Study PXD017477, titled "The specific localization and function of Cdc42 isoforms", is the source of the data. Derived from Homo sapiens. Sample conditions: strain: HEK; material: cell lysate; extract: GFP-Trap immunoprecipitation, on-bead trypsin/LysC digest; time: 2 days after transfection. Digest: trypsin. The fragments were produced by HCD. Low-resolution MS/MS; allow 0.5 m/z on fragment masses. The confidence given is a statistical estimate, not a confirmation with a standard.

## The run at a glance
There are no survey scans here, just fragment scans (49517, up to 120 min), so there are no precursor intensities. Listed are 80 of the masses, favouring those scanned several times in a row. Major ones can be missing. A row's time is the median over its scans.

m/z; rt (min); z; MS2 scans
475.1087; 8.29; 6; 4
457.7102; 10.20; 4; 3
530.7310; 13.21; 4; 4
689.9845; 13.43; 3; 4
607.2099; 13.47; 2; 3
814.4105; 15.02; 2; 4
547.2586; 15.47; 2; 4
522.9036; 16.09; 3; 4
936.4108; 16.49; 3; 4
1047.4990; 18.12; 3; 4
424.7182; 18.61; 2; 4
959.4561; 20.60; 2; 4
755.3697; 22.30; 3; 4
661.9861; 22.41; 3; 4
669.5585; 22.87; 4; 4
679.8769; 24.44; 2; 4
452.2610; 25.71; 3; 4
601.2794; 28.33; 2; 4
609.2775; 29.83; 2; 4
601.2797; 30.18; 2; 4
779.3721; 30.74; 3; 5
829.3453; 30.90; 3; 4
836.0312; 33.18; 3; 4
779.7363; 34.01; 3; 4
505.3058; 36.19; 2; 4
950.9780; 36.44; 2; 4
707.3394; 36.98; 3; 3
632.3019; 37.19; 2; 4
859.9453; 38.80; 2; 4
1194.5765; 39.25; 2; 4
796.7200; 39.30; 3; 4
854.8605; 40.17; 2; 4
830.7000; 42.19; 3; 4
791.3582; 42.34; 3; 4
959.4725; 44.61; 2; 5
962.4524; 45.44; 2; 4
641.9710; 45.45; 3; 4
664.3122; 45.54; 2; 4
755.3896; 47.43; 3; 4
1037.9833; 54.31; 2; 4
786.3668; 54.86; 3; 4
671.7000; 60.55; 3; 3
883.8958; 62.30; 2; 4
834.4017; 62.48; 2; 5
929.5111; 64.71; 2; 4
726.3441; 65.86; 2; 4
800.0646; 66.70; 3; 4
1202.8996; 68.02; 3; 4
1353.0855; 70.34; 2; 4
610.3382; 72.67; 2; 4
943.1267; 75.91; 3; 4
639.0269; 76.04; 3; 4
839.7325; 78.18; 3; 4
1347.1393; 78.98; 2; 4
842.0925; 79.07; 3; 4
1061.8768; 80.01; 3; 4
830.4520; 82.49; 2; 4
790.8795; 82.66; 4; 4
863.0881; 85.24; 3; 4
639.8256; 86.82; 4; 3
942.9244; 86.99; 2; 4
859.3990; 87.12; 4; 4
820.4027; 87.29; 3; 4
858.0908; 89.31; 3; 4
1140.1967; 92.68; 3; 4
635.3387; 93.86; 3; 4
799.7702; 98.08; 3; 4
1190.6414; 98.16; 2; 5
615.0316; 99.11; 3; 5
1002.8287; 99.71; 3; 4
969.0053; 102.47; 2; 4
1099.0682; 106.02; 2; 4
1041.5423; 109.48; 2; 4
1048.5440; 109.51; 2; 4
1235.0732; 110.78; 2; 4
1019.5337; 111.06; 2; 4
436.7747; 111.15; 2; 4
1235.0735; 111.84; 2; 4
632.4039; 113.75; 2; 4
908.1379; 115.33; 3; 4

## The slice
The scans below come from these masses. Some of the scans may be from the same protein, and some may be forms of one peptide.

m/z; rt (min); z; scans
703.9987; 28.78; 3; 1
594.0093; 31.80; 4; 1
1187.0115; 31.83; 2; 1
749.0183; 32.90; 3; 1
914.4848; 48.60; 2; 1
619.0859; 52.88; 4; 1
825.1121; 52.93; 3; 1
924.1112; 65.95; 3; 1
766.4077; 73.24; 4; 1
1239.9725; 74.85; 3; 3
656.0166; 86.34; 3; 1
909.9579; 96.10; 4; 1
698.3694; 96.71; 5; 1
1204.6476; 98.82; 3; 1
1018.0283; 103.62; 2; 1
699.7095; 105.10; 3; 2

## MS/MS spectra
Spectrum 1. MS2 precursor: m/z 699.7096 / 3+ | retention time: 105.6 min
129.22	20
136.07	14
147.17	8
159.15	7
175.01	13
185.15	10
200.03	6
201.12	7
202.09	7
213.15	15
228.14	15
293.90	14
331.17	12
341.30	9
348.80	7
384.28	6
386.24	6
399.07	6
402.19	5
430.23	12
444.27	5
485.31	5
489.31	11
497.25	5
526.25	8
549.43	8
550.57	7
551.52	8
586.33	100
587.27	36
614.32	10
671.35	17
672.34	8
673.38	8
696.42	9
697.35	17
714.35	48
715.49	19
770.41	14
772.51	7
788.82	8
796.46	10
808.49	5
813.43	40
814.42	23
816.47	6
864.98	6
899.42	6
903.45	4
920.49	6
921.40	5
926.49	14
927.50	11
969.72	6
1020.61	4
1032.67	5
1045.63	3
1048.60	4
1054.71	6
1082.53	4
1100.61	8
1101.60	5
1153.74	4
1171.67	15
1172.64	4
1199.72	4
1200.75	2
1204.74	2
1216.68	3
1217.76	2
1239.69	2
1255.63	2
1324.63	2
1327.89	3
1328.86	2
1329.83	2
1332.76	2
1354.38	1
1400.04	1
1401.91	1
ID: SAVPDLSSDLGMNIFKKFK (prob. 85%)
Peak identities: y1 147.17; y2 293.90; y5 697.35; y11++ 671.35; y12++ 714.35; y16++ 920.49; y16+++ 614.32; b2 159.15; y1-H2O 129.22

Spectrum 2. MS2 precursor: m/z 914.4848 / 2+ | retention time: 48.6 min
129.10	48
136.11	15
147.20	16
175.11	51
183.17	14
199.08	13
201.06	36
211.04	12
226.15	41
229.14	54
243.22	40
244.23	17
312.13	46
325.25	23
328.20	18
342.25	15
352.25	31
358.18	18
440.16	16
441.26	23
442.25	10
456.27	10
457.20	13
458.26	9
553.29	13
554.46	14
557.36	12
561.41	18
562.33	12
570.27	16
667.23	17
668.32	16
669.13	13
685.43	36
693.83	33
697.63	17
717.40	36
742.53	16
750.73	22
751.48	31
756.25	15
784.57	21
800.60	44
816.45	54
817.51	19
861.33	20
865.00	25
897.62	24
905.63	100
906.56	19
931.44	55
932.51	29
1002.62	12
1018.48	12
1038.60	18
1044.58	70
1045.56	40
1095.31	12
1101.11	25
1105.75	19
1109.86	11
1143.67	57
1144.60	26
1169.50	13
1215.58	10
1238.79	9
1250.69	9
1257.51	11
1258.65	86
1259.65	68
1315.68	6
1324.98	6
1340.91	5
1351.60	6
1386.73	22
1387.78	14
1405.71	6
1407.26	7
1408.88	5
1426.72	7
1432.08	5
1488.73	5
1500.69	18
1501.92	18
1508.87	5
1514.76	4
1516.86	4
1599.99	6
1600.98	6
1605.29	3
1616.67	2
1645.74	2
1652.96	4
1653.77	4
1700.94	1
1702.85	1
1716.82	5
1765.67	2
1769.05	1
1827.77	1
ID: EVVNKDVLDVYIEHR (prob. 99%)
Peak identities: y1 175.11; y2 312.13; y3 441.26; y4 554.46; y5 717.40; y6 816.45; y7 931.44; y8 1044.58; y9 1143.67; y10 1258.65; y11 1386.73; y11++ 693.83; y12 1500.69; y13 1599.99; y13++ 800.60; b2 229.14; b3 328.20; b4 442.25; b5 570.27; b6 685.43; b7 784.57; b8 897.62; b12 1387.78; b13 1516.86; b14 1653.77; y7-H2O++ 457.20; b2-H2O 211.04; b5-NH3 553.29; a2 201.06; a13 1488.73; prec-H2O++ 905.63; imm Y 136.11; y6 13C 817.51; y7 13C 932.51; y8 13C 1045.56; y9 13C 1144.60; y10 13C 1259.65; y13 13C 1600.98

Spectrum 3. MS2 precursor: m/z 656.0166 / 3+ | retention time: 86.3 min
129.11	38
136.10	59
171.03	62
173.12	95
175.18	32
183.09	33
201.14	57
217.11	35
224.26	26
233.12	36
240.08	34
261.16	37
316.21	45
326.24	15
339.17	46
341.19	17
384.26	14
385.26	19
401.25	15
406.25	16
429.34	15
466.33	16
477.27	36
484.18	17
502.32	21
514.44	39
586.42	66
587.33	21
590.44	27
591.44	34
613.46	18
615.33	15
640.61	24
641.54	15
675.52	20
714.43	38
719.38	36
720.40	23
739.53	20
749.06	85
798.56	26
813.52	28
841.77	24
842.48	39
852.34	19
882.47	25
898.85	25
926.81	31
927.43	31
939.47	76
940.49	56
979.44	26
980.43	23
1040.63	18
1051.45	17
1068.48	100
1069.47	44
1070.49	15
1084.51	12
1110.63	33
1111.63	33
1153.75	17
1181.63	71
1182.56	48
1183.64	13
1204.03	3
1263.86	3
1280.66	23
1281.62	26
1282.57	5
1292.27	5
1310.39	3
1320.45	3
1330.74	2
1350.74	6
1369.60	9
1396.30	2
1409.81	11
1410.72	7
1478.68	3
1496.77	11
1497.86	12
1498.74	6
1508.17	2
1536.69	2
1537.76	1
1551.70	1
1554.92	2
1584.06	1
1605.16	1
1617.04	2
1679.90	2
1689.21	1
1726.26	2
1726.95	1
ID: IGLSVSEVIEGYEIACRK (prob. 90%)
Peak identities: y3 406.25; y4 477.27; y5 590.44; y6 719.38; y7 882.47; y8 939.47; y9 1068.48; y10 1181.63; y10++ 591.44; y11 1280.66; y12 1409.81; y13 1496.77; y13++ 749.06; y14++ 798.56; y15++ 841.77; y16++ 898.85; y17++ 926.81; b2 171.03; b10++ 514.44; b11 1084.51; y1-H2O 129.11; y9-NH3 1051.45; y13-H2O 1478.68; b12-H2O++ 615.33; imm Y 136.10; y8 13C 940.49; y9 13C 1069.47; y10 13C 1182.56; y12 13C 1410.72; y13 13C 1497.86

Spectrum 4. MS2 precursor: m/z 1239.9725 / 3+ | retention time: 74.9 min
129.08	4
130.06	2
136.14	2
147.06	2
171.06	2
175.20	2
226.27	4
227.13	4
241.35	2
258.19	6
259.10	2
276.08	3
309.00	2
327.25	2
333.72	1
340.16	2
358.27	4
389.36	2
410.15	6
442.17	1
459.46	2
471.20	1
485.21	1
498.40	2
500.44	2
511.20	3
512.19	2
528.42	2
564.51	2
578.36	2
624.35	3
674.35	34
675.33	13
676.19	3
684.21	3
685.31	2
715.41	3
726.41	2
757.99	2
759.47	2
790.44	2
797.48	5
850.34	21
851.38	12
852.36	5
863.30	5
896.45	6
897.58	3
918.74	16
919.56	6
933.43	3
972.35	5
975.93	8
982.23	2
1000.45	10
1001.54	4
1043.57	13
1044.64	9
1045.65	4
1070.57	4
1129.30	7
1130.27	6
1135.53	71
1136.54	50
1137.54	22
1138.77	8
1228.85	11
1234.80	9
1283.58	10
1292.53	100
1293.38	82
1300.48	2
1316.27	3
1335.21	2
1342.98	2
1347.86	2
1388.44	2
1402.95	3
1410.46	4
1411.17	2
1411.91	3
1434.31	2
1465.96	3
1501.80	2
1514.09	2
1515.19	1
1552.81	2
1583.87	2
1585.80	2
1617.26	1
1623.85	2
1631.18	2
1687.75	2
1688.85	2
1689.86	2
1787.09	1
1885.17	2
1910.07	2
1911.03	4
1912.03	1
ID: none found

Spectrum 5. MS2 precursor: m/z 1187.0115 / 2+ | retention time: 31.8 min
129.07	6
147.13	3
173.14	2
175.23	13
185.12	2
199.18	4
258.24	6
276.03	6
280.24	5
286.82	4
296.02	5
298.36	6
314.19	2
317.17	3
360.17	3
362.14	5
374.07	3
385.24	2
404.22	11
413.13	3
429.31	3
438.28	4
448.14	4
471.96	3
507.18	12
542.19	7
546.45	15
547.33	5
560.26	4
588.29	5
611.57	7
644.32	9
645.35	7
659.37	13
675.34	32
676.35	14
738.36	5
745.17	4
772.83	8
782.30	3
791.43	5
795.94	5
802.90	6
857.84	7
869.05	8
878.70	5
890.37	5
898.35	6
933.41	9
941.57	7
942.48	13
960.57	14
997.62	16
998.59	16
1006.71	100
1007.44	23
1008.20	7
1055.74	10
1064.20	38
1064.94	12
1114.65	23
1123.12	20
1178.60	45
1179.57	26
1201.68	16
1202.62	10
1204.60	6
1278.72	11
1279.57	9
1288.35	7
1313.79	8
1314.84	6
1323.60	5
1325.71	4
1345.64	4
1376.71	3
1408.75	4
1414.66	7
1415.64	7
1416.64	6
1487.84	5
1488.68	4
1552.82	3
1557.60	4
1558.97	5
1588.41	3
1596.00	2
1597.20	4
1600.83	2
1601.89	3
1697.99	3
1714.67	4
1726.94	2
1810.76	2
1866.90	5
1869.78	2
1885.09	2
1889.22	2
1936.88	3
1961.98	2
ID: MDDPTVNWSNERYEECKEK (prob. 90%)
Peak identities: y1 147.13; y2 276.03; y3 404.22; y4 507.18; y11 1414.66; y12 1600.83; y13 1714.67; y13++ 857.84; y16++ 1006.71; y17++ 1064.20; b3 362.14; b5 560.26; b6 659.37; b15 1866.90; y1-H2O 129.07; y2-H2O 258.24; y16-H2O++ 997.62; b5-H2O 542.19; b8-NH3 942.48; a7 745.17; y11 13C 1415.64; y12 13C 1601.89

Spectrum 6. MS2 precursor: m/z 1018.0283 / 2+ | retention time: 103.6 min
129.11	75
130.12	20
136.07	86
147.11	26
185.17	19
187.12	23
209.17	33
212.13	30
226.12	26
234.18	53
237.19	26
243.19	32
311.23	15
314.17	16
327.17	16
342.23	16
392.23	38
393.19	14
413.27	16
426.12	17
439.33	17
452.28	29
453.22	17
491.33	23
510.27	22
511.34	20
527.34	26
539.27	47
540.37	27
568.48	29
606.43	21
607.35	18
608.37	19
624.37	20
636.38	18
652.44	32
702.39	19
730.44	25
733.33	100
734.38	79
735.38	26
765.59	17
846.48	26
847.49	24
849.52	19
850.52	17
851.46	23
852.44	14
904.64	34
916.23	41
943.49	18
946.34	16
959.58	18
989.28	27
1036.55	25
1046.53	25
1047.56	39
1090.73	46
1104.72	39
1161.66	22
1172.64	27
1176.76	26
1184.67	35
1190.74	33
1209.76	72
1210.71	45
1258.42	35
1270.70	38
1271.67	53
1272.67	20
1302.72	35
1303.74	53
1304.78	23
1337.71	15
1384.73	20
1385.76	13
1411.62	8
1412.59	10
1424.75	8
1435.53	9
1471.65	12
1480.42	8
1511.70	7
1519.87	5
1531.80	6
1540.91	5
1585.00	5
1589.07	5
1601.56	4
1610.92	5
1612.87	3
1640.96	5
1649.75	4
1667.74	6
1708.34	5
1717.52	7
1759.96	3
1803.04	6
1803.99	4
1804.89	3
ID: LDYFLLSHSLLPALCDSK (prob. 90%)
Peak identities: y1 147.11; y2 234.18; y4 452.28; y6 636.38; y7 733.33; y8 846.48; y9 959.58; y10 1046.53; y12 1270.70; b3 392.23; b4 539.27; b5 652.44; b6 765.59; b7 852.44; b11 1302.72; y1-H2O 129.11; a5 624.37; a10 1161.66; imm Y 136.07; b3 13C 393.19

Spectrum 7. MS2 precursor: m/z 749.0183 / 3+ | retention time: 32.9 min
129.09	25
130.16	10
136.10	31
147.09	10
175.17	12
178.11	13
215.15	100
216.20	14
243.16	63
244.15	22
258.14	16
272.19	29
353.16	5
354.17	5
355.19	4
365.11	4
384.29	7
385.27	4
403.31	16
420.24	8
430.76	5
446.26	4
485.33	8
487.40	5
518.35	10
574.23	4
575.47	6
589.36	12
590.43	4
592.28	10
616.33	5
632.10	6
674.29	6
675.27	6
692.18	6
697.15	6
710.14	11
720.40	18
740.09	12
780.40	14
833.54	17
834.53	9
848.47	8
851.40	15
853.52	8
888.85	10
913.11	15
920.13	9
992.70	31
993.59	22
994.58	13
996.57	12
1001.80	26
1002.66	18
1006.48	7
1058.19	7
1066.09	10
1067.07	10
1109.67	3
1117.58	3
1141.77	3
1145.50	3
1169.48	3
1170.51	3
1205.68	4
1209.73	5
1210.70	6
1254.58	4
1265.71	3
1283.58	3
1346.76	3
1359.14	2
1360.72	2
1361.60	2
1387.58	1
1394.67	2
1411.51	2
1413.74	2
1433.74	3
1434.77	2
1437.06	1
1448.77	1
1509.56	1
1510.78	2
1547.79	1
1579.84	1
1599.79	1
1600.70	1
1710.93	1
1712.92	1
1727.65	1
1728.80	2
ID: none found

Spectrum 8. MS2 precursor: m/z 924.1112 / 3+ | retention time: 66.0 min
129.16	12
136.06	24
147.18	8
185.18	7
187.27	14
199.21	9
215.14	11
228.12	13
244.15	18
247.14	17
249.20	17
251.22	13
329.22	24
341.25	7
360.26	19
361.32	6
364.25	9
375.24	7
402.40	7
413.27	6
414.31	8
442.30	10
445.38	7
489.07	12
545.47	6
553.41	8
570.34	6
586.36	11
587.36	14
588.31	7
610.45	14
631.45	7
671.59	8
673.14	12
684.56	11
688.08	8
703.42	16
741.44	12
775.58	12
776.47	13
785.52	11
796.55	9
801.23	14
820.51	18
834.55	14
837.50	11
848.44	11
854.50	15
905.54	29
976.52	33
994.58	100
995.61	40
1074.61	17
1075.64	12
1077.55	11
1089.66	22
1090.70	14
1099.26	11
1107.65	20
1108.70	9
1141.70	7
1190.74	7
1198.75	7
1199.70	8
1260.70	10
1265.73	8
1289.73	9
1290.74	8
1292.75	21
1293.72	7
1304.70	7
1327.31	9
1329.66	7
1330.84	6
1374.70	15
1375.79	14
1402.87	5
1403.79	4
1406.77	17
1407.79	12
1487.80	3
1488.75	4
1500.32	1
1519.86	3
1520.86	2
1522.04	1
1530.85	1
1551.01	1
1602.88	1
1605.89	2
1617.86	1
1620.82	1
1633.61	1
ID: NEMNCKEDQFQLSLLAAMGNTQRK via the M+1 peak (prob. 85%)
Peak identities: y1 147.18; y6 703.42; y7 834.55; y8 905.54; y9 976.52; y10 1089.66; y10++ 545.47; y12 1289.73; y13 1402.87; y14 1530.85; b2 244.15; b3 375.24; b11++ 684.56; y1-H2O 129.16; y3-H2O 413.27; y3-NH3 414.31; b13-H2O++ 775.58; y9++ or b4 489.07; y10 13C 1090.70; y12 13C 1290.74; y13 13C 1403.79

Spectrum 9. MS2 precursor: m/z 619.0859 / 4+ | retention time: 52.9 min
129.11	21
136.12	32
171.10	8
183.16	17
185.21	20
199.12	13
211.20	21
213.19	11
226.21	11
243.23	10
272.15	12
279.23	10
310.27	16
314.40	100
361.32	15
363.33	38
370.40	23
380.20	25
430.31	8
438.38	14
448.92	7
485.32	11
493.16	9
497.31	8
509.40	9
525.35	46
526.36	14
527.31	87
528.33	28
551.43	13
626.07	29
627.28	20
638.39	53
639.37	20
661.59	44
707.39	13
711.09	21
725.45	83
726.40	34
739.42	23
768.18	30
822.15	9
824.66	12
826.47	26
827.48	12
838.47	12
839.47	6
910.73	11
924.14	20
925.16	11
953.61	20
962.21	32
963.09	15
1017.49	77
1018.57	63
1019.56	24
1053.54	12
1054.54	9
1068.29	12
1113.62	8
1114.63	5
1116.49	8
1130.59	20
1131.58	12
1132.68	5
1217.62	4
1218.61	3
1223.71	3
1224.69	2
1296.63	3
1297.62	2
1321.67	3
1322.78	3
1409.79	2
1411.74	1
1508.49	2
ID: KPLVLCGDLNVAHEEIDLRNPK (prob. 90%)
Peak identities: y5++ 314.40; y9 1113.62; y10++ 626.07; y11 1321.67; y11++ 661.59; y12++ 711.09; y13++ 768.18; y14++ 824.66; y16++ 910.73; y17++ 962.21; y19++ 1068.29; b2 226.21; b4 438.38; b5 551.43; b8 826.47; b10 1053.54; b10++ 527.31; b12 1223.71; b17++ 924.14; y1-H2O 129.11; y6-NH3 725.45; y7-NH3 838.47; y6-NH3 13C 726.40; b8 13C 827.48; y7-NH3 13C 839.47; b10 13C 1054.54; y9 13C 1114.63; b12 13C 1224.69

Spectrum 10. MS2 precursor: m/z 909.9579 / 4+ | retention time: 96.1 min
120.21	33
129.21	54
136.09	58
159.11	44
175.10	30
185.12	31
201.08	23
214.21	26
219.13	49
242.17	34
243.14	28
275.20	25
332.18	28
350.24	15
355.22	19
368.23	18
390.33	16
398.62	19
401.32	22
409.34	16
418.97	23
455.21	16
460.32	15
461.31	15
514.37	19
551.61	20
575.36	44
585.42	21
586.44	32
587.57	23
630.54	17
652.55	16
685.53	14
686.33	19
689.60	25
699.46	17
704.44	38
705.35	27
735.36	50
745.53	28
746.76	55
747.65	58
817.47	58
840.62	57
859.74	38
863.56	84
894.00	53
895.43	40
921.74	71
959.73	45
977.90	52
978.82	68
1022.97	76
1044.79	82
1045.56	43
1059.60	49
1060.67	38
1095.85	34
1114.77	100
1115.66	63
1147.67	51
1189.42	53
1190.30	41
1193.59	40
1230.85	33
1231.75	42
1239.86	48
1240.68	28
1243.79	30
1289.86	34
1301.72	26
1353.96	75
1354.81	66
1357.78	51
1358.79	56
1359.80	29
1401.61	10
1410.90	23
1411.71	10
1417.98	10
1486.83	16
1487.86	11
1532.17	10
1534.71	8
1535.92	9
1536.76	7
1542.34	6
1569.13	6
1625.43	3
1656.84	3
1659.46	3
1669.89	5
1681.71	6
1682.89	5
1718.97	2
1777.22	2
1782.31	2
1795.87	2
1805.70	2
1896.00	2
ID: RRPVVVEPISDEDWYLFCGDTVEILEGKDAGK via the M+1 peak (prob. 40%)
Peak identities: y3 275.20; y4 390.33; y6 575.36; y7 704.44; y8 817.47; y8++ 409.34; y10 1059.60; y12++ 630.54; y15 1534.71; b7++ 418.97; b13++ 746.76; b15++ 921.74; b16++ 977.90; b16+++ 652.55; b20++ 1189.42; b21++ 1239.86; b23++ 1353.96; y7-H2O 686.33; a1 129.21; b12++ or b6-H2O 689.60; b24-H2O++ or b24-NH3++ 1401.61; imm F 120.21; imm Y 136.09; imm W 159.11; y10 13C 1060.67

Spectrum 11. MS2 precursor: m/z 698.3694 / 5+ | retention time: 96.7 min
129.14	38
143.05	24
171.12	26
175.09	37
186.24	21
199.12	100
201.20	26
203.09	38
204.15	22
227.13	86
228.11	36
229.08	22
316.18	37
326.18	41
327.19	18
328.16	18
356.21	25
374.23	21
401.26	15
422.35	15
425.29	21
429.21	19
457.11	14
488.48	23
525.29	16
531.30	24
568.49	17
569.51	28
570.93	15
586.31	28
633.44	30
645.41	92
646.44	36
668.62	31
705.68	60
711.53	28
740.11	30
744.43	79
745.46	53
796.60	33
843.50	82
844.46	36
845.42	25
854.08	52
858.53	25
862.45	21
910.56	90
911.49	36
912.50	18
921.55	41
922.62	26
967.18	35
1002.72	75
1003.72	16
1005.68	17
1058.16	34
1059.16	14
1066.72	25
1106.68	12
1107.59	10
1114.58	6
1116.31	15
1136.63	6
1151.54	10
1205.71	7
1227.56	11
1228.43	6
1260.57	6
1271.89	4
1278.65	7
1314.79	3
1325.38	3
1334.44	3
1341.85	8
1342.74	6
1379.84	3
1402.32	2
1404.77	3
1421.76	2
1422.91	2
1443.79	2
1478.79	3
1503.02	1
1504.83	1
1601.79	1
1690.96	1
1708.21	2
ID: AHFRGEVLPEEITEESLEESVGKPLYLIFR (prob. 99%)
Peak identities: y1 175.09; y7 921.55; y8++ 525.29; y9 1106.68; y10 1205.71; y12 1421.76; b3 356.21; b8 910.56; b10 1136.63; b11++ 633.44; y4-NH3 531.30; y12-NH3 1404.77; a3 328.16; y5 or y12++ 711.53; b8 13C 911.49; y7 13C 922.62; y9 13C 1107.59; y12 13C 1422.91

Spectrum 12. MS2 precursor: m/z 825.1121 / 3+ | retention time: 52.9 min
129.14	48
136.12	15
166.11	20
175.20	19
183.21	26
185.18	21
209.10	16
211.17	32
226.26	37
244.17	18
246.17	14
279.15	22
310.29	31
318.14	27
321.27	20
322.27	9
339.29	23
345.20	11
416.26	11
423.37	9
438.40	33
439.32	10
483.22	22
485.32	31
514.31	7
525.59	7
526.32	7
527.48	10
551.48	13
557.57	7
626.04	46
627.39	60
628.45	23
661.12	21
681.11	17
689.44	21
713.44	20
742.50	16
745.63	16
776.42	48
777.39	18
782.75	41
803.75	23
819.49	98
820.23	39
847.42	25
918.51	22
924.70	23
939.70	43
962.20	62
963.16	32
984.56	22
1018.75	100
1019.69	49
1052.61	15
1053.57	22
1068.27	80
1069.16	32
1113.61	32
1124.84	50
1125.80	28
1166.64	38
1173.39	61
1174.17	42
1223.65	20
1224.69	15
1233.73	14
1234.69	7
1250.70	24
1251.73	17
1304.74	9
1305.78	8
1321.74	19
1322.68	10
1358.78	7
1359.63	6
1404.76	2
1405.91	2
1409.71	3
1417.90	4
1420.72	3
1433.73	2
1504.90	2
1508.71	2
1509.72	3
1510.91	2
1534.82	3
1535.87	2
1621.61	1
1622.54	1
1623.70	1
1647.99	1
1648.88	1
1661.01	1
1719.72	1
The same neutral mass as scan 9, at another charge and at about the same time. The peaks in common include that scan's b10, b10++, b12, y9, y10++, y11, y17++ and y19++.
ID: KPLVLCGDLNVAHEEIDLRNPK (prob. 90%)
Peak identities: y2 244.17; y4 514.31; y5 627.39; y6 742.50; y8 984.56; y9 1113.61; y9++ 557.57; y10 1250.70; y10++ 626.04; y11 1321.74; y12 1420.72; y13 1534.82; y14 1647.99; y17++ 962.20; y18++ 1018.75; y19++ 1068.27; y20++ 1124.84; y21++ 1173.39; y21+++ 782.75; b2 226.26; b3 339.29; b4 438.40; b5 551.48; b9 939.70; b10 1053.57; b10++ 527.48; b12 1223.65; b13++ 681.11; b14++ 745.63; y1-H2O 129.14; y10-NH3 1233.73; y11-NH3 1304.74; b2-NH3 209.10; b3-H2O 321.27; prec-H2O+++ 819.49; b4 13C 439.32; y5 13C 628.45; b12 13C 1224.69; y10-NH3 13C 1234.69; y10 13C 1251.73; y11-NH3 13C 1305.78; y11 13C 1322.68; y13 13C 1535.87; y14 13C 1648.88

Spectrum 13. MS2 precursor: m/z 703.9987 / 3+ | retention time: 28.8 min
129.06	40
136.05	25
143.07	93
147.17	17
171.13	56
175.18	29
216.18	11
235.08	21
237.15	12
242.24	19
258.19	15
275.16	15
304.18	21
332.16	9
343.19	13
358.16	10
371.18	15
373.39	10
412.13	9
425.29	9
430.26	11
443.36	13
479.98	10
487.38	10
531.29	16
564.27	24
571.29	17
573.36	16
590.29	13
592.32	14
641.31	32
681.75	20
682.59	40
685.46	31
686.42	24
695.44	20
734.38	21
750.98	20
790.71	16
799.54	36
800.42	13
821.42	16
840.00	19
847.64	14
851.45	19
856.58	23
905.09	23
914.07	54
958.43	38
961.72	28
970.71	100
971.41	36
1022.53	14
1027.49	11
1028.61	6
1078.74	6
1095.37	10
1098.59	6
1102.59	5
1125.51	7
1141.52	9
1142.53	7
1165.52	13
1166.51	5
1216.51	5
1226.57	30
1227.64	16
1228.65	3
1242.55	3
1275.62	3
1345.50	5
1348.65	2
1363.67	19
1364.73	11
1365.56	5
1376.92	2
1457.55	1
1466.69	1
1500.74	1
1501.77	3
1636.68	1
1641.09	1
ID: AVLDNPHHGFSNSGIMEER (prob. 99%)
Peak identities: y1 175.18; y2 304.18; y4 564.27; y6 734.38; y7 821.42; y9 1022.53; y11 1226.57; y12 1363.67; y12++ 682.59; y13 1500.74; y13++ 750.98; y14++ 799.54; y15++ 856.58; y15+++ 571.29; y16++ 914.07; y17++ 970.71; b2 171.13; y15-H2O++ 847.64; y16-H2O++ 905.09; b6-H2O 592.32; a2 143.07; y11 13C 1227.64; y12 13C 1364.73

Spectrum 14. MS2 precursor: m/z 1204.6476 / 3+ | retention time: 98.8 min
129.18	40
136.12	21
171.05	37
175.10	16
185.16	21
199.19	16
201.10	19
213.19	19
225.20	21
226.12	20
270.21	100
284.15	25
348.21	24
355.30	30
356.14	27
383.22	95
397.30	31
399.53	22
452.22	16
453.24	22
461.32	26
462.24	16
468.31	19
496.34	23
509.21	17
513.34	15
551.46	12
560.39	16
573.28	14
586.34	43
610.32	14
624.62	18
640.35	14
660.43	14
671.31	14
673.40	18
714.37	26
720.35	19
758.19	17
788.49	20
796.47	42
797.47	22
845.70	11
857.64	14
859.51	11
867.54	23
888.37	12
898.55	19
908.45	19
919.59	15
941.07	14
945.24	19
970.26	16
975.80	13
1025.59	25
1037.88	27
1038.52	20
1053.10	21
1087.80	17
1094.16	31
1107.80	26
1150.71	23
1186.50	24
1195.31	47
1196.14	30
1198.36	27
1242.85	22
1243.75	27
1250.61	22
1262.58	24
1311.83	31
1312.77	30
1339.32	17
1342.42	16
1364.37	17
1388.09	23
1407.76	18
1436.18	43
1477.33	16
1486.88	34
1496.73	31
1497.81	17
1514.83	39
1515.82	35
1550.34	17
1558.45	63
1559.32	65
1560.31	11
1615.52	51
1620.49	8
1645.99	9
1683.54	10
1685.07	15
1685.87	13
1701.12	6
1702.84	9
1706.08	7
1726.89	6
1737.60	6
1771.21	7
ID: VAVLISGTGSNLQ[Deamidated]ALIDSTREPNSSAQIDIVISNK (prob. 45%); alternatively VAVLISGTGSNLQALIDSTREPNSSAQIDIVISNK via the M+1 peak (prob. 25%); alternatively VAVLISGTGSN[Deamidated]LQALIDSTREPNSSAQIDIVISNK (prob. 10%); alternatively VAVLISGTGSNLQALIDSTREPNSSAQ[Deamidated]IDIVISNK (prob. 5%)
Peak identities under the best match: y3 348.21; y4 461.32; y5 560.39; y6 673.40; y7 788.49; y16 1771.21; y19++ 1037.88; y20++ 1094.16; y21++ 1150.71; y22++ 1186.50; y23++ 1250.61; y25++ 1364.37; y27++ 1436.18; y28++ 1486.88; y30++ 1558.45; y31++ 1615.52; b2 171.05; b3 270.21; b4 383.22; b5 496.34; b7 640.35; y1-H2O 129.18; b10-H2O 867.54; a4 355.30; a5 468.31; y26++ or b15-H2O 1407.76

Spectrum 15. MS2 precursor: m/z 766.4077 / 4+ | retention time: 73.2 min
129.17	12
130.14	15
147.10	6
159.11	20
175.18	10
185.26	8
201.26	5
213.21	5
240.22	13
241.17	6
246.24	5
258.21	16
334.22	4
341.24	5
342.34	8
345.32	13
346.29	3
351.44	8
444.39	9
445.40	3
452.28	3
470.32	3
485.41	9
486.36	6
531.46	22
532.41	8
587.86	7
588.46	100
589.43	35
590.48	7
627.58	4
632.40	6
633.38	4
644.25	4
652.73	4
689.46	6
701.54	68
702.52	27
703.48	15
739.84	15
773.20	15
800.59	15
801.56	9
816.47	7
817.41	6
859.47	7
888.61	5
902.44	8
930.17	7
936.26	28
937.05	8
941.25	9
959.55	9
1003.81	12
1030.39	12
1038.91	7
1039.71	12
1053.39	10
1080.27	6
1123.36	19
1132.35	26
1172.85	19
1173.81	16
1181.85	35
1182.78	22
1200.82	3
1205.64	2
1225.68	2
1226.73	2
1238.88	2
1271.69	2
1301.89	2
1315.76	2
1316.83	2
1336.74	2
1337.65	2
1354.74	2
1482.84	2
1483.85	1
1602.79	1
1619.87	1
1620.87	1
ID: EQTEQILRDIQQHKEEAWVIGSVVAR (prob. 99%)
Peak identities: y1 175.18; y2 246.24; y3 345.32; y4 444.39; y5 531.46; y6 588.46; y7 701.54; y7++ 351.44; y8 800.59; y12 1315.76; y18+++ 689.46; y22+++ 859.47; y23+++ 902.44; y24+++ 936.26; b2 258.21; b10 1226.73; b11 1354.74; b12 1482.84; b13 1619.87; b16++ 1003.81; b18++ 1132.35; b19++ 1181.85; b2-H2O 240.22; b3-H2O 341.24; b4-H2O 470.32; b17-H2O++ 1030.39; b18-H2O++ 1123.36; b19-H2O++ 1172.85; y20-H2O+++ or y20-NH3+++ 773.20; imm W 159.11; y4 13C 445.40; y5 13C 532.41; y6 13C 589.43; y7 13C 702.52; y8 13C 801.56; b12 13C 1483.85; b13 13C 1620.87

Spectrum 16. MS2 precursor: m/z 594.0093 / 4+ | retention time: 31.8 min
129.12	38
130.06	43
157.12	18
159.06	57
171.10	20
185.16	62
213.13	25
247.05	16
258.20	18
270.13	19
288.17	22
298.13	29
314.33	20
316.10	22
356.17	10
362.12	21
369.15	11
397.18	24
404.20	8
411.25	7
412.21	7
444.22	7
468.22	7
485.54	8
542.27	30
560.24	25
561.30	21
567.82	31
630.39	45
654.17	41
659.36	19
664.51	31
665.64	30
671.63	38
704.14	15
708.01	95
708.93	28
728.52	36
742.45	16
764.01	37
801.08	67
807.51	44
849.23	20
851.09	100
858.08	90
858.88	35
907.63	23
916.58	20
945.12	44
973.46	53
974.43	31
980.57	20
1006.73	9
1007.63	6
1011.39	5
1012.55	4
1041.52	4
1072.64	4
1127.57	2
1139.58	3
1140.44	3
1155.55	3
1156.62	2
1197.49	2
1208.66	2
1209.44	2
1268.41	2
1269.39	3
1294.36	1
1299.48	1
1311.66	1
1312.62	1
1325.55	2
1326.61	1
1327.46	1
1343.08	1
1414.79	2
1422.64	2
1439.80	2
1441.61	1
The same neutral mass as scan 5, in a different charge state and at about the same time. Recurring here: scan 5's b3, b5, b6, y3, y11, y13++ and y16++.
ID: MDDPTVNWSNERYEECKEK (prob. 90%)
Peak identities: y3 404.20; y10++ 664.51; y11 1414.79; y11++ 708.01; y12++ 801.08; y13++ 858.08; y14++ 907.63; y16++ 1006.73; y16+++ 671.63; b2 247.05; b3 362.12; b5 560.24; b6 659.36; y1-H2O 129.12; y2-H2O 258.20; b5-H2O 542.27; imm W 159.06

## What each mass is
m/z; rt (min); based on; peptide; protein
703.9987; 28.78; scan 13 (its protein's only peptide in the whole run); AVLDNPHHGFSNSGIMEER; TOR2A (rests on one peptide)
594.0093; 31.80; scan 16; MDDPTVNWSNERYEECKEK; GSPT1
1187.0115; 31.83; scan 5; MDDPTVNWSNERYEECKEK; GSPT1
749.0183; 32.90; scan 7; unassigned; -
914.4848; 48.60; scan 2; EVVNKDVLDVYIEHR; MCM7
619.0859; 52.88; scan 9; KPLVLCGDLNVAHEEIDLRNPK; APEX1
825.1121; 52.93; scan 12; KPLVLCGDLNVAHEEIDLRNPK; APEX1
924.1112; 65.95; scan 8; NEMNCKEDQFQLSLLAAMGNTQRK via the M+1 peak; COPB1
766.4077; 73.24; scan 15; EQTEQILRDIQQHKEEAWVIGSVVAR; GART
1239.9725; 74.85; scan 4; unassigned; -
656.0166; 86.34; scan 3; IGLSVSEVIEGYEIACRK; CCT8
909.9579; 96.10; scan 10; RRPVVVEPISDEDWYLFCGDTVEILEGKDAGK via the M+1 peak (only a guess); MRPL24, if the peptide is right
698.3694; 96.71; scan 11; AHFRGEVLPEEITEESLEESVGKPLYLIFR; INTS3
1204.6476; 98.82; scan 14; VAVLISGTGSNLQ[Deamidated]ALIDSTREPNSSAQIDIVISNK (modification uncertain); GART
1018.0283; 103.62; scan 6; LDYFLLSHSLLPALCDSK; APEX1
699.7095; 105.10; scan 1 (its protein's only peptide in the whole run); SAVPDLSSDLGMNIFKKFK; UNC80 (rests on one peptide)

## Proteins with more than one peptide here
- Scans 6, 9 and 12: 2 peptides of DNA repair nuclease/redox regulator APEX1 (APEX1, P27695). These scans cover residues 203-224 and 282-299 of its 318 residues.
- Scans 14 and 15: 2 peptides of Trifunctional purine biosynthetic protein adenosine-3 (GART, P22102). These scans cover residues 744-769 and 810-844 of its 1010 residues.